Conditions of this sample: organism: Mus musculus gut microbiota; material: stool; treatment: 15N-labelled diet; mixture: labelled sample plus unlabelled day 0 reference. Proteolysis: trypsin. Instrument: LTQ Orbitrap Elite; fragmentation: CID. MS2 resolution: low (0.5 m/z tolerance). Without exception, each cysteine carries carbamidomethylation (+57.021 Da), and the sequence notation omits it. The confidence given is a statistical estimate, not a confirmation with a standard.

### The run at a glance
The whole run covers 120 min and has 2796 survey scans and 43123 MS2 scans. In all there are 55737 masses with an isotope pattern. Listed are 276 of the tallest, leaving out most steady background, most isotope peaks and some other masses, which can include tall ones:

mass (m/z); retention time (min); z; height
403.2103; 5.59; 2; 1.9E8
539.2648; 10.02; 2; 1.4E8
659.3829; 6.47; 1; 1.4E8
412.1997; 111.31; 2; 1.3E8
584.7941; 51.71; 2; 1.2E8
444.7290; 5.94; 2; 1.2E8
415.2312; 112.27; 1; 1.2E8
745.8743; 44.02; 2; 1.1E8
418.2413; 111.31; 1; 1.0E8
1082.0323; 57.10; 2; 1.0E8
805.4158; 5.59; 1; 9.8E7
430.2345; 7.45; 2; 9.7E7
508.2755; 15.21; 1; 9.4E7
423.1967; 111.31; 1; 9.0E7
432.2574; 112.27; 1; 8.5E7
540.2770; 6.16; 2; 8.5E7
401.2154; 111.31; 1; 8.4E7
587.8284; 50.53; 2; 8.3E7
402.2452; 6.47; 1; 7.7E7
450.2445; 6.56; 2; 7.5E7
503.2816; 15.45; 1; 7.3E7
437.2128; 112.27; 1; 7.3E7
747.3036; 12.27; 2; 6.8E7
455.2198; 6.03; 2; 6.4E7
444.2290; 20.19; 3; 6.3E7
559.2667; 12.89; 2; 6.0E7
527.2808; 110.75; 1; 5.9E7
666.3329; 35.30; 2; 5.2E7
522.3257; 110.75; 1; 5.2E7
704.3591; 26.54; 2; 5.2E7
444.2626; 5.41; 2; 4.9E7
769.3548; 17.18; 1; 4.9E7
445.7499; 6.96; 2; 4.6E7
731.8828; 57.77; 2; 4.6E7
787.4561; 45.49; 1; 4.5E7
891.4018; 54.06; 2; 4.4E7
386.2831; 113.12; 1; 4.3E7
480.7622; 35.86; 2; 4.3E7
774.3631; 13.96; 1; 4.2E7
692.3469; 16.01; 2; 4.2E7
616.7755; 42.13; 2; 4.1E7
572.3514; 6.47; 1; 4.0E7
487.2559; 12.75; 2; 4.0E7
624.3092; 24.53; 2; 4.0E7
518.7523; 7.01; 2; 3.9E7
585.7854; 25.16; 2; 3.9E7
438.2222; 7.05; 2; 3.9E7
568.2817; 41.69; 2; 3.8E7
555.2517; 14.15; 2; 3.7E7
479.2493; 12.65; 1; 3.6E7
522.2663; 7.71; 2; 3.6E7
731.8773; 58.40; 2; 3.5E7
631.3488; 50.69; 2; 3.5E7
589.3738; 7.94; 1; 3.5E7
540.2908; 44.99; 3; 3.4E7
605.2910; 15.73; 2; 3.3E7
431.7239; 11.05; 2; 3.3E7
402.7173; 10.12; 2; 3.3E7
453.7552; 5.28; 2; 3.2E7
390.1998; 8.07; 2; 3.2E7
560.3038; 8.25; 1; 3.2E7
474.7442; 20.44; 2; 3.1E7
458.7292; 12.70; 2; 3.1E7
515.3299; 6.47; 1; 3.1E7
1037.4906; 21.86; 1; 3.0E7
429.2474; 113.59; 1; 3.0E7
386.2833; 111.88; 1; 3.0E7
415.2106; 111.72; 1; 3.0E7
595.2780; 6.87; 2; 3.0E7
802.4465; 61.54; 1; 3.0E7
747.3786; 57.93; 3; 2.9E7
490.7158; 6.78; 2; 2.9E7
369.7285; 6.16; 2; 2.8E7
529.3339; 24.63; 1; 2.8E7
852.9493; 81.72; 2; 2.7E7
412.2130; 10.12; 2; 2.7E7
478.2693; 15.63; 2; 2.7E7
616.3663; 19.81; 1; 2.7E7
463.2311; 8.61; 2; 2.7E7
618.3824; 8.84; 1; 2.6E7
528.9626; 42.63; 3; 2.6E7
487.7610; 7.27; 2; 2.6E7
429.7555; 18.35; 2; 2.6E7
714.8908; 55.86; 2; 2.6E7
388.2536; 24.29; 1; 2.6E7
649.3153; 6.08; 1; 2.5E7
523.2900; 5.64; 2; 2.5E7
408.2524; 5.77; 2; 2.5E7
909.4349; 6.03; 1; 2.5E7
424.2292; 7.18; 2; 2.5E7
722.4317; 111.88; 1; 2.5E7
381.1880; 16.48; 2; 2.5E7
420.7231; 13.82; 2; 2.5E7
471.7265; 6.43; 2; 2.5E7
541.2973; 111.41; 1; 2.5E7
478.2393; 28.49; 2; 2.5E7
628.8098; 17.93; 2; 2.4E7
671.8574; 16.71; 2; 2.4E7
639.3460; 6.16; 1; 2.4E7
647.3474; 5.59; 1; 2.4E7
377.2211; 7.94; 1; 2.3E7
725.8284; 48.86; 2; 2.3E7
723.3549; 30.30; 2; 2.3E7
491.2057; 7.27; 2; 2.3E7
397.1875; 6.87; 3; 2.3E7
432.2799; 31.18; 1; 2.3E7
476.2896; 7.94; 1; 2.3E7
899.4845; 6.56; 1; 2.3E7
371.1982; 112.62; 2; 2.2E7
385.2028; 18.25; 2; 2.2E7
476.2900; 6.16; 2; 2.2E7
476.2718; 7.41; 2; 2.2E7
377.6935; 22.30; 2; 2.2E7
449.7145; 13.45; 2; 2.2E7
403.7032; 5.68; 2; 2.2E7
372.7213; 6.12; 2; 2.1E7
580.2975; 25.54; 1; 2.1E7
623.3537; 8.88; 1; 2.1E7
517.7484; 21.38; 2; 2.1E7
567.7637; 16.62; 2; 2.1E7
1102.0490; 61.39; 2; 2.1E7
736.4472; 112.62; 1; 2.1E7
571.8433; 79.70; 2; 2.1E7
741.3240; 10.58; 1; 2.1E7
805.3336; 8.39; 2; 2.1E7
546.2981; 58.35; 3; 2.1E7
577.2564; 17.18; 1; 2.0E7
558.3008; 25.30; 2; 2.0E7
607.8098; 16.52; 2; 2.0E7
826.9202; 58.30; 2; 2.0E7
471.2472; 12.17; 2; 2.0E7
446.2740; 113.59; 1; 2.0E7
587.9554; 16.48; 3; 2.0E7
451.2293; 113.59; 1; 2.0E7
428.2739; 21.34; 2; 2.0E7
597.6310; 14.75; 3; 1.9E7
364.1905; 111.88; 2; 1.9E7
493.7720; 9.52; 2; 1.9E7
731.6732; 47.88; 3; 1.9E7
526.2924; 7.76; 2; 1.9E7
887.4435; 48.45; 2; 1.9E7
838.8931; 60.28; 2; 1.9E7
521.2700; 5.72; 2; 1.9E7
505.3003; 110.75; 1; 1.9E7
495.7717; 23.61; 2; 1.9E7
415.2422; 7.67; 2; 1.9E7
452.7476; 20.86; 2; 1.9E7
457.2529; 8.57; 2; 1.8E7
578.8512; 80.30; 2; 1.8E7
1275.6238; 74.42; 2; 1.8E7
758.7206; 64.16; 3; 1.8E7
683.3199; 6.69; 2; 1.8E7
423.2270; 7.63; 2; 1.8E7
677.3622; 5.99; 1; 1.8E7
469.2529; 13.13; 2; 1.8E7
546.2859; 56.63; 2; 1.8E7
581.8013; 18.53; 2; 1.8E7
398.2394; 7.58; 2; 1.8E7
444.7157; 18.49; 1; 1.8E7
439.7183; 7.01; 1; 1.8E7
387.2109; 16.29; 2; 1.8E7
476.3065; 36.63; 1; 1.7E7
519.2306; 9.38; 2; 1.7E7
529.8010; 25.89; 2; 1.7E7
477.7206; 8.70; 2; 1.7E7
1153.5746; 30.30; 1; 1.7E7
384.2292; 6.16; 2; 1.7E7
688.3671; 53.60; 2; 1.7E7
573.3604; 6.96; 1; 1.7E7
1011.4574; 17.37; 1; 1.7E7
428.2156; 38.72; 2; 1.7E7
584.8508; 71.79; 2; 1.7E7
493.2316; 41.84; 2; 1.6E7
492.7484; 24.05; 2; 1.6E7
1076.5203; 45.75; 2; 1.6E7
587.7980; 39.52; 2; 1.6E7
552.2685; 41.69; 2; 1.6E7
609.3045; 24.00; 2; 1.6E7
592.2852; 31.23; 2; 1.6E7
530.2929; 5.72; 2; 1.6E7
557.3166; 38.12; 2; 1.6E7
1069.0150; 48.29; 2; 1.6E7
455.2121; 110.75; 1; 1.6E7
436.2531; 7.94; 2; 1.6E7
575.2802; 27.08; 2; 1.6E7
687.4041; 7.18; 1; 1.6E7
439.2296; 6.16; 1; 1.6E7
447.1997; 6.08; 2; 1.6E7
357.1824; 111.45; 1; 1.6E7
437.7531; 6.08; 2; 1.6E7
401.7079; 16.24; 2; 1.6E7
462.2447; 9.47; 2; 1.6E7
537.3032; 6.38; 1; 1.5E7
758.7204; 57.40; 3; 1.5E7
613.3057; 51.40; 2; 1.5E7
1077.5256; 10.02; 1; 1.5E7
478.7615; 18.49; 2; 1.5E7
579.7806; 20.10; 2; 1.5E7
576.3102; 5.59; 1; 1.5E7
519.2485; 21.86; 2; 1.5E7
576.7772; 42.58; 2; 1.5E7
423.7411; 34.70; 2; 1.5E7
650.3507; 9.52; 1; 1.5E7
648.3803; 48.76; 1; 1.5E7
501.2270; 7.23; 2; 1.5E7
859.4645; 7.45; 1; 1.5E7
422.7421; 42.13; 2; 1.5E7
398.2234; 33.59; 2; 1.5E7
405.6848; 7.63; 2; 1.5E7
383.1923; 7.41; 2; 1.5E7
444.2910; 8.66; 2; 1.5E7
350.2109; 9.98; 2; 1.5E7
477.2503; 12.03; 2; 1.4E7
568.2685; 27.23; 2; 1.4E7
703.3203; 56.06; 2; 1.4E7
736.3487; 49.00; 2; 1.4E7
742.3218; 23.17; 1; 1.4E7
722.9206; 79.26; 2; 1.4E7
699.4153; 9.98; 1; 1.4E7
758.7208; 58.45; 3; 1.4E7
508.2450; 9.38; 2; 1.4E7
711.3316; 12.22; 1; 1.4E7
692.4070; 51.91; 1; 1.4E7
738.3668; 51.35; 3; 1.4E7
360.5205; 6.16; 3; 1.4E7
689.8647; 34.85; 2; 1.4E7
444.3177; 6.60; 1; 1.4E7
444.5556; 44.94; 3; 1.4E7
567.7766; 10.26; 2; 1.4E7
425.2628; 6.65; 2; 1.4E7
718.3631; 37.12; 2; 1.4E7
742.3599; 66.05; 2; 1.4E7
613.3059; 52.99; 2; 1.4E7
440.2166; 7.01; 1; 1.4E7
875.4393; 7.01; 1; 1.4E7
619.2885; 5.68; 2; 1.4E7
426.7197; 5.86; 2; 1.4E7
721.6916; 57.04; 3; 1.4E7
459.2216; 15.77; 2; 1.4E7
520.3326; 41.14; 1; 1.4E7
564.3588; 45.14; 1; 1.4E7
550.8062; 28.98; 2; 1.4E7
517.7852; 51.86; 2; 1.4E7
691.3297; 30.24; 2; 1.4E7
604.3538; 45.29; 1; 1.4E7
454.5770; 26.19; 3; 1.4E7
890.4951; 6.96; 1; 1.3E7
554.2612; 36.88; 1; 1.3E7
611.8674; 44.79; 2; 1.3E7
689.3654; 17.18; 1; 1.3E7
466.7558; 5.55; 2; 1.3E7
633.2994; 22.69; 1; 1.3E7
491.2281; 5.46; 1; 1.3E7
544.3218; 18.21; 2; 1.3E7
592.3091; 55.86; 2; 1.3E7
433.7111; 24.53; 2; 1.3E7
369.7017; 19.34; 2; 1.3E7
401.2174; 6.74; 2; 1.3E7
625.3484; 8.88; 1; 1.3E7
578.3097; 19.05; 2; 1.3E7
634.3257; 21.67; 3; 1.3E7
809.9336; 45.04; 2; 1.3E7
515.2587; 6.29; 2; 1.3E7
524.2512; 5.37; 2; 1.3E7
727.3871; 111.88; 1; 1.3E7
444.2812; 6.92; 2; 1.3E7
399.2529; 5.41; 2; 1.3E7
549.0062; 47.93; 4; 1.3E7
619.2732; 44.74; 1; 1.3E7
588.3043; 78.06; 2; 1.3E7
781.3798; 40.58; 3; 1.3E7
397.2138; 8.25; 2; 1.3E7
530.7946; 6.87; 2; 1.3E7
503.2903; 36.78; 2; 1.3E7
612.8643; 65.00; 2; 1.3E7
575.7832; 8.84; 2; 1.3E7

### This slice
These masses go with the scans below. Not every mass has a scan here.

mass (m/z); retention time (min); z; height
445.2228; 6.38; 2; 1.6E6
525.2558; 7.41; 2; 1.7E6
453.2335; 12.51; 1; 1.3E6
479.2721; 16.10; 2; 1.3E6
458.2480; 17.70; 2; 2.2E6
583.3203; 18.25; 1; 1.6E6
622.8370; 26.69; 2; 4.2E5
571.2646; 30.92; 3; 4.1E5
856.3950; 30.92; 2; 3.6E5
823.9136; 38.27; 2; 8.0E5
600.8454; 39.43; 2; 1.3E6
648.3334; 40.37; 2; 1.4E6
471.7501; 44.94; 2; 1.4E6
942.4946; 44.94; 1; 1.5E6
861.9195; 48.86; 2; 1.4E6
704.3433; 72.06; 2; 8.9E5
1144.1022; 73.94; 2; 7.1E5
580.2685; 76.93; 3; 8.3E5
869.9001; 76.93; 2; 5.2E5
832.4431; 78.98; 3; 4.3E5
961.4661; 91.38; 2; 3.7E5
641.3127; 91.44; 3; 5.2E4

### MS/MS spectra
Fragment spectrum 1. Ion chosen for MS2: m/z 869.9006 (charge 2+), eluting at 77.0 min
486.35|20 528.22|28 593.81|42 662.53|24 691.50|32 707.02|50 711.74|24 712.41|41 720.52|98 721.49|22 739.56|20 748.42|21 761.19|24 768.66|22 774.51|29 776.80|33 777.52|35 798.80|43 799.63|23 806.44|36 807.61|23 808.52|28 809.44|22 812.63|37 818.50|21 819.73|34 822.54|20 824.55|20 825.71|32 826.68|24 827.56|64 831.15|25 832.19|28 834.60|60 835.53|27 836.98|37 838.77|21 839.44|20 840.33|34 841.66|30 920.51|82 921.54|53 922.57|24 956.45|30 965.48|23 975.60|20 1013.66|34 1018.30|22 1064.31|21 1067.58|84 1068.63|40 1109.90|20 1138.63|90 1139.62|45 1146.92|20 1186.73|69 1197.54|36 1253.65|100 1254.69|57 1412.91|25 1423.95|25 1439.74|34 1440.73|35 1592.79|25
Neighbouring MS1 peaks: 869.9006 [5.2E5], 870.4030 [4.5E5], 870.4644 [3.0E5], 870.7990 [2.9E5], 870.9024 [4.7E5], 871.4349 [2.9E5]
Best candidate: DALWDAFNDYHMIK
Conf.: 99%
Peak identities: 486.35 is b4+, 691.50 is y5+, 720.52 is y11++, 806.44 is y6+, 807.61 is y6+ M+1, 812.63 is y13++, 920.51 is y7+, 921.54 is y7+ M+1, 1067.58 is y8+, 1068.63 is y8+ M+1, 1138.63 is y9+, 1139.62 is y9+ M+1, 1253.65 is y10+, 1254.69 is y10+ M+1, 1439.74 is y11+, 1440.73 is y11+ M+1, 1592.79 is b13+

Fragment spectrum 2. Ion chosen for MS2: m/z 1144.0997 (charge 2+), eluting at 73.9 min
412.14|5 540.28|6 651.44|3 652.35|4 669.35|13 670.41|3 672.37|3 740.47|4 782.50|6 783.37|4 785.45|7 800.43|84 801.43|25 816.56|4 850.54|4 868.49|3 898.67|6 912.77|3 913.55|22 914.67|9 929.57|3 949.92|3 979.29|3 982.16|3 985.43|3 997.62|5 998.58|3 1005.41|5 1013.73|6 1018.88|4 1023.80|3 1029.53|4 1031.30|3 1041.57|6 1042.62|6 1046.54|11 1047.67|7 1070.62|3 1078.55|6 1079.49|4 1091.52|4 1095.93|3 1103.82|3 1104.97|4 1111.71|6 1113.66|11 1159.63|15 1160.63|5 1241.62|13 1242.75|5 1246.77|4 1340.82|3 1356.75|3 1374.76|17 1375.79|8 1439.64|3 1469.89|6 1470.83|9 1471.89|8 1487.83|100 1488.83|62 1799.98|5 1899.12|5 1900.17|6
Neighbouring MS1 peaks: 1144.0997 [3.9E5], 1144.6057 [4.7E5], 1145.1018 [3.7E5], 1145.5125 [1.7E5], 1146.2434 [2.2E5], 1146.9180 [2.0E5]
Best candidate: NFLAGSKDNVISQIPSQVQEL
Conf.: 99%
Peak identities: 782.50 is y7-H2O+, 800.43 is y7+, 801.43 is y7+ M+1, 913.55 is y8+, 914.67 is y8+ M+1, 929.57 is b9-H2O+, 1013.73 is y19++, 1029.53 is b10-NH3+, 1041.57 is y9+, 1046.54 is b10+, 1047.67 is b10+ M+1, 1159.63 is b11+, 1160.63 is b11+ M+1, 1241.62 is y11+, 1242.75 is y11+ M+1, 1246.77 is b12+, 1340.82 is y12+, 1356.75 is b13-H2O+, 1374.76 is b13+, 1375.79 is b13+ M+1, 1469.89 is b14-H2O+, 1470.83 is b14-NH3+, 1471.89 is b14-NH3+ M+1, 1487.83 is b14+, 1488.83 is b14+ M+1, 1799.98 is b17+, 1899.12 is b18+, 1900.17 is b18+ M+1

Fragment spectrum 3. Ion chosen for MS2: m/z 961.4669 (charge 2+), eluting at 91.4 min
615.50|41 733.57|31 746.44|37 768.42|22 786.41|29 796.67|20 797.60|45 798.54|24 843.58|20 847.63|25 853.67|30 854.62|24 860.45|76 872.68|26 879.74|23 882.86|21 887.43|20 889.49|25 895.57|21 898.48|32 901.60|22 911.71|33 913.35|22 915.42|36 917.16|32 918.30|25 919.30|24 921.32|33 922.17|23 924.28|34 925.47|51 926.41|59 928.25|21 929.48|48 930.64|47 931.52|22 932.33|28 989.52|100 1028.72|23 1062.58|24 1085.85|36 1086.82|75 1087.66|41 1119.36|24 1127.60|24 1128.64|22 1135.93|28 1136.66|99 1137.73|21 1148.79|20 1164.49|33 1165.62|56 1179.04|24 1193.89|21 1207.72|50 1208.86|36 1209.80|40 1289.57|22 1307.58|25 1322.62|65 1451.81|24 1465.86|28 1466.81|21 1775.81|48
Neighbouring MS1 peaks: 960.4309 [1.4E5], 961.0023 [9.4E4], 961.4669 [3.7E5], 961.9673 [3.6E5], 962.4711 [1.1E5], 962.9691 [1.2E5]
Best candidate: DIELEDAFENMGAQLVK
Conf.: 99%
Peak identities: 615.50 is y6+, 746.44 is y7+, 768.42 is b7-H2O+, 786.41 is b7+, 847.63 is y15++, 860.45 is y8+, 915.42 is b8-H2O+, 989.52 is y9+, 1062.58 is b9+, 1136.66 is y10+, 1137.73 is y10+ M+1, 1207.72 is y11+, 1208.86 is y11+ M+1, 1289.57 is b11-H2O+, 1307.58 is b11+, 1322.62 is y12+, 1451.81 is y13+, 1775.81 is b16+

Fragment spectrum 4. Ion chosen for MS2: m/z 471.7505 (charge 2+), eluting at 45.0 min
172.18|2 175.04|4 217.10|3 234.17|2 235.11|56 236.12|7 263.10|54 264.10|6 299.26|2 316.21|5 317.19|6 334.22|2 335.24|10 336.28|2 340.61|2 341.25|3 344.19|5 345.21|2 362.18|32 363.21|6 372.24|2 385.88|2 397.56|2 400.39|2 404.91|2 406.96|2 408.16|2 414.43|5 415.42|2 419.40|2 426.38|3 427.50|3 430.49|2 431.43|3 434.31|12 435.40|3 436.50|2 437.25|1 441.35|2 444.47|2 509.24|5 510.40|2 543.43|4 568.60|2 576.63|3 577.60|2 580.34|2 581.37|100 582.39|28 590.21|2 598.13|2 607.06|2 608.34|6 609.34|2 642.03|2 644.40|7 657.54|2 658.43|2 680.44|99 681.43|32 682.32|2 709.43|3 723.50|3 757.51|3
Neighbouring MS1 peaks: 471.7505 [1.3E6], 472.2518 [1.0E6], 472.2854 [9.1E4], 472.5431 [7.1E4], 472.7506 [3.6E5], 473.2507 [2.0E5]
Best candidate: DFVFVTSK
Conf.: 99%
Peak identities: 235.11 is a2+, 263.10 is b2+, 317.19 is y3-H2O+, 334.22 is a3+, 335.24 is y3+, 344.19 is b3-H2O+, 362.18 is b3+, 363.21 is b3+ M+1, 434.31 is y4+, 435.40 is y4+ M+1, 509.24 is b4+, 510.40 is b4+ M+1, 580.34 is a5+, 581.37 is y5+, 582.39 is y5+ M+1, 608.34 is b5+, 609.34 is b5+ M+1, 680.44 is y6+, 681.43 is y6+ M+1, 709.43 is b6+

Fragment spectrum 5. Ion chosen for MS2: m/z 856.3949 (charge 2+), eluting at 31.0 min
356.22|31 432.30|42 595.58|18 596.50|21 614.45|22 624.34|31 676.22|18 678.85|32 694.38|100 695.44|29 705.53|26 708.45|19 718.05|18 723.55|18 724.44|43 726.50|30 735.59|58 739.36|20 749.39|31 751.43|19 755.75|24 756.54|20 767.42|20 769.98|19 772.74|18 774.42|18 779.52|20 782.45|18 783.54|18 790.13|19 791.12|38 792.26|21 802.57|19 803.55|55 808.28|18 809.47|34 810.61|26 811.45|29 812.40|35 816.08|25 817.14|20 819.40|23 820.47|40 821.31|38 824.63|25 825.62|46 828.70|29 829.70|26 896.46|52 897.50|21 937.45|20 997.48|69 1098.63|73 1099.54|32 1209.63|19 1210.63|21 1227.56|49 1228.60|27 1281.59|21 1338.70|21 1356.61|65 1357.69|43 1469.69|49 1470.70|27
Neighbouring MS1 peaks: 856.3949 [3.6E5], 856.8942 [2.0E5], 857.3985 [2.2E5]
Best candidate: NQIEETTSDFDREK
Conf.: 99%
Peak identities: 356.22 is b3+, 432.30 is y3+, 614.45 is b5+ or y10++, 678.85 is y11++, 694.38 is y5+, 695.44 is y5+ M+1, 735.59 is y12++, 809.47 is y6+, 896.46 is y7+, 897.50 is y7+ M+1, 997.48 is y8+, 1098.63 is y9+, 1099.54 is y9+ M+1, 1227.56 is y10+, 1228.60 is y10+ M+1, 1356.61 is y11+, 1357.69 is y11+ M+1, 1469.69 is y12+, 1470.70 is y12+ M+1

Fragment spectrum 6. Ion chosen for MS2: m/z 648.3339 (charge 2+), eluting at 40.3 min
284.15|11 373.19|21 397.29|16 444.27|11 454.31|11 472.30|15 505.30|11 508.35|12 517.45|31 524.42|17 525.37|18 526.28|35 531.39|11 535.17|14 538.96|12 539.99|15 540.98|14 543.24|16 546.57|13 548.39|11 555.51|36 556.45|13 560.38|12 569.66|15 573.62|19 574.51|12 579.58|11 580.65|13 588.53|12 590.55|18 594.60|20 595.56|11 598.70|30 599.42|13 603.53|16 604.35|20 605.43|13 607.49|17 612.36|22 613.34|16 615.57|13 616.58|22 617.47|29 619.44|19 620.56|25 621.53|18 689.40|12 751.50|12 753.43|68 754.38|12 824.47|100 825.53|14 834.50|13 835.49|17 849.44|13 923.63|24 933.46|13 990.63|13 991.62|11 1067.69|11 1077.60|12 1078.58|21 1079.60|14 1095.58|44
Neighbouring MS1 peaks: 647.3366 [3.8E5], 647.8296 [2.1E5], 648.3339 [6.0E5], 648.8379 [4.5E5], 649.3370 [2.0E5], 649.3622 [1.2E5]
Best candidate: VTGDVANLEIAGH
Conf.: 99%
Peak identities: 284.15 is y3+, 373.19 is b4+, 397.29 is y4+, 444.27 is a5+, 454.31 is b5-H2O+, 472.30 is b5+, 525.37 is b6-H2O+, 526.28 is y5+, 543.24 is b6+, 548.39 is y11++, 753.43 is y7+, 754.38 is y7+ M+1, 824.47 is y8+, 825.53 is y8+ M+1, 923.63 is y9+, 1077.60 is y11-H2O+, 1078.58 is y11-NH3+, 1079.60 is y11-NH3+ M+1, 1095.58 is y11+

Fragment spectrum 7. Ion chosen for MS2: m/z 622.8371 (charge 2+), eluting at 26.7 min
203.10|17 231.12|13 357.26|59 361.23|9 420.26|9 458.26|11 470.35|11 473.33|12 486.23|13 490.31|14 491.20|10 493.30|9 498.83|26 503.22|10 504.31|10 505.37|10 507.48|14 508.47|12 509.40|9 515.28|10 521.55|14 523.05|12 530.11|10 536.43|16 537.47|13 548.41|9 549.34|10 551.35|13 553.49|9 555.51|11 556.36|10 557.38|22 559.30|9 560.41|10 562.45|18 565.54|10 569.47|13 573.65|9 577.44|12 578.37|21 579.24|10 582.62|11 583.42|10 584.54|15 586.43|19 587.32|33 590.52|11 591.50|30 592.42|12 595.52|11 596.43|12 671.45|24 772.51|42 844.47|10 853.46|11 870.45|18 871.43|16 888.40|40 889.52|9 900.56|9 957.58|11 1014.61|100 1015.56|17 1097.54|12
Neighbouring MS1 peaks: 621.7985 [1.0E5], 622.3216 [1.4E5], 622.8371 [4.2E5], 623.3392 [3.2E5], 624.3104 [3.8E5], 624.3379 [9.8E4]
Best candidate: MVGGQTSNIPLK
Conf.: 99%
Peak identities: 203.10 is a2+, 231.12 is b2+, 357.26 is y3+, 470.35 is y4+, 473.33 is b5+, 584.54 is y5+, 671.45 is y6+, 772.51 is y7+, 870.45 is b9-H2O+, 888.40 is b9+, 889.52 is b9+ M+1, 900.56 is y8+, 957.58 is y9+, 1014.61 is y10+, 1015.56 is y10+ M+1

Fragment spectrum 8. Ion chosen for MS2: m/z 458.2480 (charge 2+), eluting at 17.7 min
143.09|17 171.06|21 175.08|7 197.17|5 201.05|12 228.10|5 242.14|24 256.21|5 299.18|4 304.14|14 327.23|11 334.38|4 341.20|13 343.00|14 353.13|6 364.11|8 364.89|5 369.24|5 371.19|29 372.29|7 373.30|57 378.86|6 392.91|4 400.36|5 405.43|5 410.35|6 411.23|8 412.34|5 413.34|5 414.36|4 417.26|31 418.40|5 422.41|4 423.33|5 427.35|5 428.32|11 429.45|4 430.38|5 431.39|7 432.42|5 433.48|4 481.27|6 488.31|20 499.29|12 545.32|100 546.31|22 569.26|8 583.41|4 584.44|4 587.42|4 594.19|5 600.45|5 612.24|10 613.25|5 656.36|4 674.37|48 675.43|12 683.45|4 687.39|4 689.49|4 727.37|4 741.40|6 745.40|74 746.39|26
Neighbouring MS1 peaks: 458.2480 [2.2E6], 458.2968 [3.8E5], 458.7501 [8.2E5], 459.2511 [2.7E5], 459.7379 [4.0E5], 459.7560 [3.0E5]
Best candidate: GIAEGALER
Conf.: 99%
Peak identities: 143.09 is a2+, 171.06 is b2+, 175.08 is y1+, 242.14 is b3+, 304.14 is y2+, 353.13 is b4-H2O+, 371.19 is b4+, 372.29 is b4+ M+1, 373.30 is y7++, 417.26 is y3+, 418.40 is y3+ M+1, 428.32 is b5+, 481.27 is b6-H2O+, 488.31 is y4+, 499.29 is b6+, 545.32 is y5+, 546.31 is y5+ M+1, 612.24 is b7+, 613.25 is b7+ M+1, 656.36 is y6-H2O+, 674.37 is y6+, 675.43 is y6+ M+1, 727.37 is y7-H2O+, 741.40 is b8+, 745.40 is y7+, 746.39 is y7+ M+1

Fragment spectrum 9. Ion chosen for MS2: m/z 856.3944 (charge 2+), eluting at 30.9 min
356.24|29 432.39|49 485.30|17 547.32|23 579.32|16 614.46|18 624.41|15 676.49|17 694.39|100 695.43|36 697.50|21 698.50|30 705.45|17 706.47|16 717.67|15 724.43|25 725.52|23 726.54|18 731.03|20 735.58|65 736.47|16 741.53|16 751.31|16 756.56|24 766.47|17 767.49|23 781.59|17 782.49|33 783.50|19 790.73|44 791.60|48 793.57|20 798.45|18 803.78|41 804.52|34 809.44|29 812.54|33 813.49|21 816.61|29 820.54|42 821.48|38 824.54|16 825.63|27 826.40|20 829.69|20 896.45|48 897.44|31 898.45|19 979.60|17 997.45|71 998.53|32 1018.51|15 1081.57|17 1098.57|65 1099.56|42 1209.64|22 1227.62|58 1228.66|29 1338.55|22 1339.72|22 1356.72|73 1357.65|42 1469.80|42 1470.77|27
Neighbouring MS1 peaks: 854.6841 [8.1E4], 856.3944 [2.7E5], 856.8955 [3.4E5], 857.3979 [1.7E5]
Same precursor as scan 5 and at about the same time. The peaks in common include that scan's y6+, y7+, y8+, y9+, y10+, y11+, y12+ and y12++.
Best candidate: NQIEETTSDFDREK
Conf.: 99%
Peak identities: 356.24 is b3+, 432.39 is y3+, 485.30 is b4+, 547.32 is y4+, 614.46 is b5+ or y10++, 676.49 is y5-H2O+, 694.39 is y5+, 695.43 is y5+ M+1, 697.50 is b6-H2O+, 735.58 is y12++, 798.45 is b7-H2O+, 809.44 is y6+, 896.45 is y7+, 897.44 is y7+ M+1, 997.45 is y8+, 998.53 is y8+ M+1, 1018.51 is b9+, 1081.57 is y9-NH3+, 1098.57 is y9+, 1099.56 is y9+ M+1, 1209.64 is y10-H2O+, 1227.62 is y10+, 1228.66 is y10+ M+1, 1356.72 is y11+, 1357.65 is y11+ M+1, 1469.80 is y12+, 1470.77 is y12+ M+1

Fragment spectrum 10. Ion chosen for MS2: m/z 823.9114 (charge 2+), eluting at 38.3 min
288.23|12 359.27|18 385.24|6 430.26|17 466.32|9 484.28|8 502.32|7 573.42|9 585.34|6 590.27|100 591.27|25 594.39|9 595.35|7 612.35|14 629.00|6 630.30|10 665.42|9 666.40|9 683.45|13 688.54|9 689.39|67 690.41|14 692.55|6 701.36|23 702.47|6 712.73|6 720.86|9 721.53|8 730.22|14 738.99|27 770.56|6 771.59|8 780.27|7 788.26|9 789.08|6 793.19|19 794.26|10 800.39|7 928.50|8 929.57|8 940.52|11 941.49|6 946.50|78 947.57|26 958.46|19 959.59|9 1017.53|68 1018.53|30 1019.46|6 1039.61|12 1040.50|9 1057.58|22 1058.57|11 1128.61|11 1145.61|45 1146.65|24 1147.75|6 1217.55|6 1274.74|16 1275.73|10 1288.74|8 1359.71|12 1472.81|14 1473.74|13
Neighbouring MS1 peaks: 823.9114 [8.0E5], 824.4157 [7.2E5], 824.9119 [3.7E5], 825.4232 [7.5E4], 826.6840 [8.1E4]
Best candidate: VATTEQAQEVCAAIR
Conf.: 99%
Peak identities: 288.23 is y2+, 359.27 is y3+, 430.26 is y4+, 484.28 is b5-H2O+, 502.32 is b5+, 573.42 is y10++, 590.27 is y5+, 591.27 is y5+ M+1, 612.35 is b6-H2O+, 629.00 is y11-H2O++, 630.30 is b6+, 683.45 is b7-H2O+, 688.54 is y12++, 689.39 is y6+, 690.41 is y6+ M+1, 701.36 is b7+, 702.47 is b7+ M+1, 738.99 is y13++, 800.39 is y7-H2O+, 928.50 is y8-H2O+, 940.52 is b9-H2O+, 946.50 is y8+, 947.57 is y8+ M+1, 958.46 is b9+, 959.59 is b9+ M+1, 1017.53 is y9+, 1018.53 is y9+ M+1, 1039.61 is b10-H2O+, 1057.58 is b10+, 1058.57 is b10+ M+1, 1128.61 is y10-NH3+, 1145.61 is y10+, 1146.65 is y10+ M+1, 1217.55 is b11+, 1274.74 is y11+, 1275.73 is y11+ M+1, 1288.74 is b12+, 1359.71 is b13+, 1472.81 is b14+, 1473.74 is b14+ M+1

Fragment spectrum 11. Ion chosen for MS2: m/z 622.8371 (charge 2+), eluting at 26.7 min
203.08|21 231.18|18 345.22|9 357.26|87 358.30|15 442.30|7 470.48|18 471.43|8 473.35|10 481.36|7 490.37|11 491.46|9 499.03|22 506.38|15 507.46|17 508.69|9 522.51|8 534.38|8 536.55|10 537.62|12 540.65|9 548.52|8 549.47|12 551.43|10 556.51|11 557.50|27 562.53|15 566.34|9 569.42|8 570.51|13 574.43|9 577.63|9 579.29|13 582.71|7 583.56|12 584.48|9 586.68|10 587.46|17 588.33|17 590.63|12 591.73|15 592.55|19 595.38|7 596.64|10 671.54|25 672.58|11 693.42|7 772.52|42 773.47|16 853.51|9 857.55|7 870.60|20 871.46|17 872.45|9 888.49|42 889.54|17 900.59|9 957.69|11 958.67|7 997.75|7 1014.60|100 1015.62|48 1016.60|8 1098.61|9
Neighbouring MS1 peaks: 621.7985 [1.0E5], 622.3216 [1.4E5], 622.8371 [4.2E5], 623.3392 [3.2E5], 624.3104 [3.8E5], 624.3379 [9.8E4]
Same precursor as scan 7 and at about the same time. Recurring here: scan 7's y3+, y4+, y5+, y6+, y7+, y8+, y9+ and y10+.
Best candidate: MVGGQTSNIPLK
Conf.: 99%
Peak identities: 231.18 is b2+, 345.22 is b4+, 357.26 is y3+, 358.30 is y3+ M+1, 470.48 is y4+, 471.43 is y4+ M+1, 473.35 is b5+, 557.50 is y11++, 566.34 is y5-H2O+, 574.43 is b6+, 584.48 is y5+, 671.54 is y6+, 672.58 is y6+ M+1, 772.52 is y7+, 773.47 is y7+ M+1, 888.49 is b9+, 889.54 is b9+ M+1, 900.59 is y8+, 957.69 is y9+, 958.67 is y9+ M+1, 1014.60 is y10+, 1015.62 is y10+ M+1, 1098.61 is b11+

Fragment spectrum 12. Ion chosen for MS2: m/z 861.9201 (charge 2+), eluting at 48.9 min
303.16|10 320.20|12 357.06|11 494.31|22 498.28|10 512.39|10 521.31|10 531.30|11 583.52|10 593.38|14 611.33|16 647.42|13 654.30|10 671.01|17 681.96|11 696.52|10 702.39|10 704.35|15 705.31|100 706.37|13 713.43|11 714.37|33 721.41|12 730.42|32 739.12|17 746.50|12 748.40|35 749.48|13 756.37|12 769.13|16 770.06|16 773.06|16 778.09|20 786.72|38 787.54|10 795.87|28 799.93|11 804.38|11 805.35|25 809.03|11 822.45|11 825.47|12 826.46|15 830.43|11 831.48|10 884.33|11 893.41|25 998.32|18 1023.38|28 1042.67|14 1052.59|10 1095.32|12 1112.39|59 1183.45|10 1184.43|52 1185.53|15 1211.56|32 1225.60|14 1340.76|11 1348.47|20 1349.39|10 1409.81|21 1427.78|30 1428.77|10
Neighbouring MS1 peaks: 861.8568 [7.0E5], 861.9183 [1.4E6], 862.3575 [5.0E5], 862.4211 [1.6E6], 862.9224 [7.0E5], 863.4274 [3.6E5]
Best candidate: AILTLVNNDDRDSYN
Conf.: 99%
Peak identities: 494.31 is b5-H2O+, 498.28 is y4+, 512.39 is b5+, 583.52 is a6+, 593.38 is b6-H2O+, 611.33 is b6+, 654.30 is y5+, 713.43 is y12++, 714.37 is b13++, 769.13 is y6+, 770.06 is y13++, 822.45 is b8-NH3+, 826.46 is y14++, 884.33 is y7+, 998.32 is y8+, 1095.32 is y9-NH3+, 1112.39 is y9+, 1211.56 is y10+, 1225.60 is b11+, 1340.76 is b12+, 1427.78 is b13+, 1428.77 is b13+ M+1

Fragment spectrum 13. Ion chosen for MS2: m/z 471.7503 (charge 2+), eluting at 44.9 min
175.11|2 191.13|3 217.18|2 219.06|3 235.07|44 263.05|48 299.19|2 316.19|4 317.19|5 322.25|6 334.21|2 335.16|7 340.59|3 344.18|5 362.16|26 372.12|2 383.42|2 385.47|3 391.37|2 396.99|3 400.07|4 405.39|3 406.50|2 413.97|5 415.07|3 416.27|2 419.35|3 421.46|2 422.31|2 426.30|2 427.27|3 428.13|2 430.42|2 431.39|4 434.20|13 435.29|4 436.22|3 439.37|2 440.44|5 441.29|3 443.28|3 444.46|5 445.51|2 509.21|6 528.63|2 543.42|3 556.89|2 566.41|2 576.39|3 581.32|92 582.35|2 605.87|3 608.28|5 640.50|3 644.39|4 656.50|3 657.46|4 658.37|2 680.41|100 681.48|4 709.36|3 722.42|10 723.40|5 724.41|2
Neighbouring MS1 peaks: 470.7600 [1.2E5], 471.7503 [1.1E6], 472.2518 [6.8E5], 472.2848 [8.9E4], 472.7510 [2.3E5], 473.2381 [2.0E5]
The same precursor as scan 4 and at about the same time. Shared peaks include that scan's b3+, b4+, b5+, b6+, y3+, y4+, y5+ and y6+.
Best candidate: DFVFVTSK
Conf.: 99%
Peak identities: 235.07 is a2+, 263.05 is b2+, 317.19 is y3-H2O+, 334.21 is a3+, 335.16 is y3+, 344.18 is b3-H2O+, 362.16 is b3+, 434.20 is y4+, 435.29 is y4+ M+1, 509.21 is b4+, 581.32 is y5+, 582.35 is y5+ M+1, 608.28 is b5+, 680.41 is y6+, 681.48 is y6+ M+1, 709.36 is b6+

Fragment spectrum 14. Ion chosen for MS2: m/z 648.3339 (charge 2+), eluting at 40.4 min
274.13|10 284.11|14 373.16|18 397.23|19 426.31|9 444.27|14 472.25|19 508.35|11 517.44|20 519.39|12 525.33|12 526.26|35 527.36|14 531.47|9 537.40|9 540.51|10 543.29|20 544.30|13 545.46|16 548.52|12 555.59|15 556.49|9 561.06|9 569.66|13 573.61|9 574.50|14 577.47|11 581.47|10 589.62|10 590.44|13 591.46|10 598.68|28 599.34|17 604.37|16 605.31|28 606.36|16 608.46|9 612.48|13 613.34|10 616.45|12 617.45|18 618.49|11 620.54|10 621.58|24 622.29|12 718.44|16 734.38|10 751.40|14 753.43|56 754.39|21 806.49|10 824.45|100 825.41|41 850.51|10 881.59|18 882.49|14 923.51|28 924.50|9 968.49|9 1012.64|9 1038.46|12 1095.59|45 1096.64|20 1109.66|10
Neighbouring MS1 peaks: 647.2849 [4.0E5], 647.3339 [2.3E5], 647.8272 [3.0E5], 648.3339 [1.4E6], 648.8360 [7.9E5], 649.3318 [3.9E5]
The same precursor as scan 6 and at about the same time. The peaks in common include that scan's y3+, y4+, y5+, y7+, y8+, y9+, y11+ and y11++.
Best candidate: VTGDVANLEIAGH
Conf.: 99%
Peak identities: 284.11 is y3+, 373.16 is b4+, 397.23 is y4+, 444.27 is a5+, 472.25 is b5+, 525.33 is b6-H2O+, 526.26 is y5+, 527.36 is y5+ M+1, 543.29 is b6+, 548.52 is y11++, 753.43 is y7+, 754.39 is y7+ M+1, 824.45 is y8+, 825.41 is y8+ M+1, 923.51 is y9+, 924.50 is y9+ M+1, 1012.64 is b10+, 1038.46 is y10+, 1095.59 is y11+, 1096.64 is y11+ M+1

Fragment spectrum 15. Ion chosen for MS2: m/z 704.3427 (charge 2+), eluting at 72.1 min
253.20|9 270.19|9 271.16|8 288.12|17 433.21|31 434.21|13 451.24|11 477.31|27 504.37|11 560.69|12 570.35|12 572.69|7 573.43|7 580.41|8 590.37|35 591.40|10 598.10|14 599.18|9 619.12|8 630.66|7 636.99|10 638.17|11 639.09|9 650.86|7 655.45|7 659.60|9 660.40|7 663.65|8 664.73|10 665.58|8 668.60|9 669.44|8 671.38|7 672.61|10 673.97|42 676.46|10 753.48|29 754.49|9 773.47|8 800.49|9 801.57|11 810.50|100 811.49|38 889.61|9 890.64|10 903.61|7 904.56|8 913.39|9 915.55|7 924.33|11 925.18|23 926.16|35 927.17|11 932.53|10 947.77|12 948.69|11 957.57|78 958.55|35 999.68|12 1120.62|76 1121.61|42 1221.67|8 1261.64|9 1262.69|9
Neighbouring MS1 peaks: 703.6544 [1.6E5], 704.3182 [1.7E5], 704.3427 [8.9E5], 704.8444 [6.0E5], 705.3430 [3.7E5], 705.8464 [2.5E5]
Best candidate: WTYFGYLCAVK
Conf.: 99%
Peak identities: 270.19 is b2-H2O+, 288.12 is b2+, 433.21 is b3-H2O+, 451.24 is b3+, 477.31 is y4+, 570.35 is a4+, 573.43 is y5-NH3+, 580.41 is b4-H2O+, 590.37 is y5+, 591.40 is y5+ M+1, 655.45 is b5+, 753.48 is y6+, 754.49 is y6+ M+1, 800.49 is b6-H2O+, 810.50 is y7+, 811.49 is y7+ M+1, 903.61 is a7+, 913.39 is b7-H2O+, 957.57 is y8+, 958.55 is y8+ M+1, 1120.62 is y9+, 1121.61 is y9+ M+1, 1221.67 is y10+, 1261.64 is b10+, 1262.69 is b10+ M+1

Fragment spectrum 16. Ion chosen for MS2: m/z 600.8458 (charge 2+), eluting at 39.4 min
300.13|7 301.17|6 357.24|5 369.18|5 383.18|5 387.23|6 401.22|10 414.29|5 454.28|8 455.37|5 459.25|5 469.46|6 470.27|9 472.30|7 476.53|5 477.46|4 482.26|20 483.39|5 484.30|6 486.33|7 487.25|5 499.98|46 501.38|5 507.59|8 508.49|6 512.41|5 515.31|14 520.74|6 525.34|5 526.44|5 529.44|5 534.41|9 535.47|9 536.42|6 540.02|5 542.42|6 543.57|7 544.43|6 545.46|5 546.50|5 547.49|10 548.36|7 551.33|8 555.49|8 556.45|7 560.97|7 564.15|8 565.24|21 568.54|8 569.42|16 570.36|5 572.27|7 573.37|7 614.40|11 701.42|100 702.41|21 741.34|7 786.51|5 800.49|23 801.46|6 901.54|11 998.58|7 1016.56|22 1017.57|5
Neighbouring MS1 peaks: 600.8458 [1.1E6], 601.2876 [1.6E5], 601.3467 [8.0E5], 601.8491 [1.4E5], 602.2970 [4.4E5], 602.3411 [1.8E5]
Best candidate: LADTVSVTLGPK
Conf.: 99%
Peak identities: 300.13 is b3+, 301.17 is y3+, 383.18 is b4-H2O+, 401.22 is b4+, 414.29 is y4+, 472.30 is a5+, 482.26 is b5-H2O+, 483.39 is b5-H2O+ M+1, 499.98 is y10-H2O++, 515.31 is y5+, 535.47 is y11-H2O++, 569.42 is b6-H2O+, 570.36 is b6-H2O+ M+1, 614.40 is y6+, 701.42 is y7+, 702.41 is y7+ M+1, 800.49 is y8+, 801.46 is y8+ M+1, 901.54 is y9+, 998.58 is y10-H2O+, 1016.56 is y10+, 1017.57 is y10+ M+1

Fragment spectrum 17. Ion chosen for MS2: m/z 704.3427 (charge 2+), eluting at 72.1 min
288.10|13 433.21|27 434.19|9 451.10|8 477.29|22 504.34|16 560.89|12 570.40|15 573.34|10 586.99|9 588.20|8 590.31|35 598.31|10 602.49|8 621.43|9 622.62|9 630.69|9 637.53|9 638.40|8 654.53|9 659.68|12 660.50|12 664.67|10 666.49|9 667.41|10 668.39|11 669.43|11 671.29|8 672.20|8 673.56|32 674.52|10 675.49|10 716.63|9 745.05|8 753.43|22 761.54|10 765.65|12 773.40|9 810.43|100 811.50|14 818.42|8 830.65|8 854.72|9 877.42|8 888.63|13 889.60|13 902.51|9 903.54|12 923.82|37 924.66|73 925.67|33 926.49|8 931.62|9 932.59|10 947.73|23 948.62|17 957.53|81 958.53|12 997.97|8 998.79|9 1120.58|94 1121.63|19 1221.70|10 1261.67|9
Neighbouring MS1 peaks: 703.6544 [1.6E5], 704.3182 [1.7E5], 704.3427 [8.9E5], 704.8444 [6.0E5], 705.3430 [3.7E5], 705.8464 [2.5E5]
The same precursor as scan 15 and at about the same time. Shared peaks include scan 15's b10+, y4+, y5+, y6+, y7+, y8+, y9+ and y10+.
Best candidate: WTYFGYLCAVK
Conf.: 99%
Peak identities: 288.10 is b2+, 433.21 is b3-H2O+, 434.19 is b3-H2O+ M+1, 451.10 is b3+, 477.29 is y4+, 560.89 is y9++, 573.34 is y5-NH3+, 590.31 is y5+, 598.31 is b4+, 753.43 is y6+, 810.43 is y7+, 811.50 is y7+ M+1, 818.42 is b6+, 957.53 is y8+, 958.53 is y8+ M+1, 1120.58 is y9+, 1121.63 is y9+ M+1, 1221.70 is y10+, 1261.67 is b10+

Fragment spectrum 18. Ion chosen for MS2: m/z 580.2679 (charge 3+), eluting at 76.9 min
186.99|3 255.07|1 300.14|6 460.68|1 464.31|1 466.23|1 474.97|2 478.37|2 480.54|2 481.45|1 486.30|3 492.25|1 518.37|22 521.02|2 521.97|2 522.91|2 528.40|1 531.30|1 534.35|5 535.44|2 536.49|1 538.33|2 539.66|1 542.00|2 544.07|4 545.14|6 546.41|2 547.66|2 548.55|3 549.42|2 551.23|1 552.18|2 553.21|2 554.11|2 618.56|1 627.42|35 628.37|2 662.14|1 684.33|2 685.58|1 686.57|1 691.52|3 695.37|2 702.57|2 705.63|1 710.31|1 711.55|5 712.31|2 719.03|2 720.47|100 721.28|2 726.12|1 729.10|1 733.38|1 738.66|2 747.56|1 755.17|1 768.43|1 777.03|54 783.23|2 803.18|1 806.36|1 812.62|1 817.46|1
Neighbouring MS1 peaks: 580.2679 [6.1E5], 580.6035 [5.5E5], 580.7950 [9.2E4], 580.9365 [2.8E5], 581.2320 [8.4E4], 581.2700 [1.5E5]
The same neutral mass as scan 1, in a different charge state and at about the same time. Shared peaks include scan 1's b4+, y5+ and y11++.
Best candidate: DALWDAFNDYHMIK
Conf.: 99%
Peak identities: 186.99 is b2+, 300.14 is b3+, 486.30 is b4+, 518.37 is y12+++, 534.35 is y8++, 627.42 is y10++, 691.52 is y5+, 720.47 is y11++, 777.03 is y12++

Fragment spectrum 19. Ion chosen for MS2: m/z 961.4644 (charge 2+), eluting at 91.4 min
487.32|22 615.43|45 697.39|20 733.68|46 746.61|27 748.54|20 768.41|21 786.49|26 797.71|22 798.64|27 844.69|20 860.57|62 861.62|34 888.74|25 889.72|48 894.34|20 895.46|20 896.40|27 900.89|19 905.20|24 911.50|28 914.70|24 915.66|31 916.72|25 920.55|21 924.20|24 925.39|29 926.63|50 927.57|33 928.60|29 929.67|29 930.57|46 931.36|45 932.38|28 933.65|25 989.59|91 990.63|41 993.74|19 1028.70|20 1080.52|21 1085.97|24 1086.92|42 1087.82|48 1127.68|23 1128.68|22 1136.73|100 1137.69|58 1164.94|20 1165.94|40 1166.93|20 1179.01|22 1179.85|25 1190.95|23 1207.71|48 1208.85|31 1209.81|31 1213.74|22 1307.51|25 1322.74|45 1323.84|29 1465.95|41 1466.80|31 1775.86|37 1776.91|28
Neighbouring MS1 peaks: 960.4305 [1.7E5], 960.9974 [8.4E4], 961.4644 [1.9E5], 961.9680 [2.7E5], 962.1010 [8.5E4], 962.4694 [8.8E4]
Same precursor as scan 3 and at about the same time. Shared peaks include that scan's b16+, y6+, y7+, y8+, y9+, y10+, y11+ and y12+.
Best candidate: DIELEDAFENMGAQLVK
Conf.: 99%
Peak identities: 487.32 is y4+, 615.43 is y6+, 697.39 is b6-H2O+, 746.61 is y7+, 768.41 is b7-H2O+, 786.49 is b7+, 860.57 is y8+, 861.62 is y8+ M+1, 933.65 is b8+, 989.59 is y9+, 990.63 is y9+ M+1, 1136.73 is y10+, 1137.69 is y10+ M+1, 1207.71 is y11+, 1208.85 is y11+ M+1, 1307.51 is b11+, 1322.74 is y12+, 1323.84 is y12+ M+1, 1775.86 is b16+, 1776.91 is b16+ M+1

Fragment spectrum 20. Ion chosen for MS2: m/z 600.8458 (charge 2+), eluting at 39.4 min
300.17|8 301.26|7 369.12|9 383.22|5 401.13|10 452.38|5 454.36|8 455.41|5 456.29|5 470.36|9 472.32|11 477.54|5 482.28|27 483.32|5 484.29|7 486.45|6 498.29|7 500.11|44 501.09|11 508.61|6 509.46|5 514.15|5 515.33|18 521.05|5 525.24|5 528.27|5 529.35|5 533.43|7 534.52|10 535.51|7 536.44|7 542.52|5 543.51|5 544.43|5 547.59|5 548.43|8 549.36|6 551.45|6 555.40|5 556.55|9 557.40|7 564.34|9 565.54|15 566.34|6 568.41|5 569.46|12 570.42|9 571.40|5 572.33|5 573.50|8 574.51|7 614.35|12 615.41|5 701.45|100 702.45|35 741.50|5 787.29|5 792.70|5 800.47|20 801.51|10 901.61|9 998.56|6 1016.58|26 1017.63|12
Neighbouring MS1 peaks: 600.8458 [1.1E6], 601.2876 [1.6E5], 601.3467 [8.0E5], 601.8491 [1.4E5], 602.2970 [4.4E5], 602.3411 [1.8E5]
The same precursor as scan 16 and at about the same time. The peaks in common include that scan's b3+, b4+, y5+, y6+, y7+, y8+, y9+ and y10+.
Best candidate: LADTVSVTLGPK
Conf.: 99%
Peak identities: 300.17 is b3+, 383.22 is b4-H2O+, 401.13 is b4+, 472.32 is a5+, 482.28 is b5-H2O+, 483.32 is b5-H2O+ M+1, 498.29 is y5-NH3+, 500.11 is b5+ or y10-H2O++, 515.33 is y5+, 614.35 is y6+, 615.41 is y6+ M+1, 701.45 is y7+, 702.45 is y7+ M+1, 800.47 is y8+, 801.51 is y8+ M+1, 901.61 is y9+, 998.56 is y10-H2O+, 1016.58 is y10+, 1017.63 is y10+ M+1

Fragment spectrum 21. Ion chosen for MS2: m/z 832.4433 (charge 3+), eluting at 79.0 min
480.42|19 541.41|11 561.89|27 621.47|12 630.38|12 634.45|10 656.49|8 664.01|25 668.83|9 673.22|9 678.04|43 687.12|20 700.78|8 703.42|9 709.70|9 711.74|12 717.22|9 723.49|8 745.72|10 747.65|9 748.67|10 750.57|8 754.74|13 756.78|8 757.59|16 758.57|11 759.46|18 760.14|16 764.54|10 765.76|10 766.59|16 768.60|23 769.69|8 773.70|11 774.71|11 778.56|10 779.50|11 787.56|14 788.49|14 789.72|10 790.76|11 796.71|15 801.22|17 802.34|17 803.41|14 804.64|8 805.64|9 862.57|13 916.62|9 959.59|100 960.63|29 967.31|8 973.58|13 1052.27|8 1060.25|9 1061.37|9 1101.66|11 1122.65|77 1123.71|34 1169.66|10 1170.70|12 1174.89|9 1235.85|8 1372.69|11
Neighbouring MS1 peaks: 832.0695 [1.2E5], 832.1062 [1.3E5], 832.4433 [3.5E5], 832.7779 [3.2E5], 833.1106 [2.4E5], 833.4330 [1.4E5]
Best candidate: KLEGIDFLGQGTIYPDIIESGTK selected as M+1
Conf.: 99%
Peak identities: 480.42 is y9++, 541.41 is b5+, 561.89 is y10++, 630.38 is b12++, 634.45 is y6+, 656.49 is b6+, 668.83 is y12++, 678.04 is b13-H2O++, 687.12 is b13++, 768.60 is b14++, 862.57 is y8+, 916.62 is b8+, 959.59 is y9+, 960.63 is y9+ M+1, 973.58 is b9+, 1052.27 is b19++, 1101.66 is b10+, 1122.65 is y10+, 1123.71 is y10+ M+1, 1174.89 is b22++ or y22-H2O++, 1235.85 is y11+

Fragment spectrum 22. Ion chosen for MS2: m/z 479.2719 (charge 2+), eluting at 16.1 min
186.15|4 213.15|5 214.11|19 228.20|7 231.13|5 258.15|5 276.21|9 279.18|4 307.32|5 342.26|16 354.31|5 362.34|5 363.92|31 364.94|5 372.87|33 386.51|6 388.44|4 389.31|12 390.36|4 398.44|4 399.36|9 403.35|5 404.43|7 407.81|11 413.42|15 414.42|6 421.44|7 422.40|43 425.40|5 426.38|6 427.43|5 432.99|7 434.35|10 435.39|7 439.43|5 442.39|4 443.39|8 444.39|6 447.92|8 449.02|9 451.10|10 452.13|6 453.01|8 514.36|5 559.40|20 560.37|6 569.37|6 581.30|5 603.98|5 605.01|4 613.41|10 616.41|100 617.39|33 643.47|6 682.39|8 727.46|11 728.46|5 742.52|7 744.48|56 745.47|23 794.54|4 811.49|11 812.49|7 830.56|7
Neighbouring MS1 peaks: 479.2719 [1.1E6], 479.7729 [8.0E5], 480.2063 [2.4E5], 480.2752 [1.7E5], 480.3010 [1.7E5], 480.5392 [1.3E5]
Best candidate: GGVQGGLLEK
Conf.: 99%
Peak identities: 186.15 is a3+, 214.11 is b3+, 258.15 is y2-H2O+, 276.21 is y2+, 342.26 is b4+, 363.92 is y7-H2O++, 372.87 is y7++, 389.31 is y3+, 390.36 is y3+ M+1, 399.36 is b5+, 413.42 is y8-H2O++, 422.40 is y8++, 451.10 is y9++, 559.40 is y5+, 560.37 is y5+ M+1, 569.37 is b7+, 616.41 is y6+, 617.39 is y6+ M+1, 682.39 is b8+, 727.46 is y7-NH3+, 728.46 is y7-NH3+ M+1, 744.48 is y7+, 745.47 is y7+ M+1, 794.54 is b9-NH3+, 811.49 is b9+, 812.49 is b9+ M+1

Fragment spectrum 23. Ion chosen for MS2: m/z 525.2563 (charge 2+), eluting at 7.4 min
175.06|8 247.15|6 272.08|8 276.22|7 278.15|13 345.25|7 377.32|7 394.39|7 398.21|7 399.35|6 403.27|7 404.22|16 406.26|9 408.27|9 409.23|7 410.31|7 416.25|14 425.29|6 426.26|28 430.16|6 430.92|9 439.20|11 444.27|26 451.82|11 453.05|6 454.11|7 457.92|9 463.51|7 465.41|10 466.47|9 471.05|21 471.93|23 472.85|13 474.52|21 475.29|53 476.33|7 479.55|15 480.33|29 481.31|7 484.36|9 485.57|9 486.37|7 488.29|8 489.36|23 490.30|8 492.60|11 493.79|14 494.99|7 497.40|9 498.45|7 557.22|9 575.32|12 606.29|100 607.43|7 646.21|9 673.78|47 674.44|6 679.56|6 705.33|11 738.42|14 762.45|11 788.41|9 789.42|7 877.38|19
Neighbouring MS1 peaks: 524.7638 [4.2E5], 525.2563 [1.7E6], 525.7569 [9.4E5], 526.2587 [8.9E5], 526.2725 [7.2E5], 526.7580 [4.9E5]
Best candidate: ATDGVMAQTR
Conf.: 99%
Peak identities: 175.06 is y1+, 276.22 is y2+, 345.25 is b4+, 404.22 is y3+, 416.25 is a5+, 426.26 is b5-H2O+, 439.20 is y8++, 444.27 is b5+, 475.29 is y4+, 476.33 is y4+ M+1, 557.22 is b6-H2O+, 575.32 is b6+, 606.29 is y5+, 607.43 is y5+ M+1, 646.21 is b7+, 705.33 is y6+, 762.45 is y7+, 877.38 is y8+

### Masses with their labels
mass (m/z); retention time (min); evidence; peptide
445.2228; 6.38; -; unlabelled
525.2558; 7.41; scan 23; ATDGVMAQTR
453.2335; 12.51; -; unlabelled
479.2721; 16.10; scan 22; GGVQGGLLEK
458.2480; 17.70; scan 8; GIAEGALER
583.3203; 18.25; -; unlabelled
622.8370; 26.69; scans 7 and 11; MVGGQTSNIPLK
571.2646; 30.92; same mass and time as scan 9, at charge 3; NQIEETTSDFDREK
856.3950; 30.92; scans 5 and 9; NQIEETTSDFDREK
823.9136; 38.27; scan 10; VATTEQAQEVCAAIR
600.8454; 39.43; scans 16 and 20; LADTVSVTLGPK
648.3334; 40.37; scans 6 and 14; VTGDVANLEIAGH
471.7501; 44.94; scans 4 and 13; DFVFVTSK
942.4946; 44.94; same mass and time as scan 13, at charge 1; DFVFVTSK
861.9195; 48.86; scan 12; AILTLVNNDDRDSYN
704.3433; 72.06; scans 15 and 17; WTYFGYLCAVK
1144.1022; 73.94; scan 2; NFLAGSKDNVISQIPSQVQEL
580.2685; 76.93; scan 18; DALWDAFNDYHMIK
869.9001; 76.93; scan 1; DALWDAFNDYHMIK
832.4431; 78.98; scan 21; KLEGIDFLGQGTIYPDIIESGTK selected as M+1
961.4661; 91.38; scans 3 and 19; DIELEDAFENMGAQLVK
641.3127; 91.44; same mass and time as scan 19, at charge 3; DIELEDAFENMGAQLVK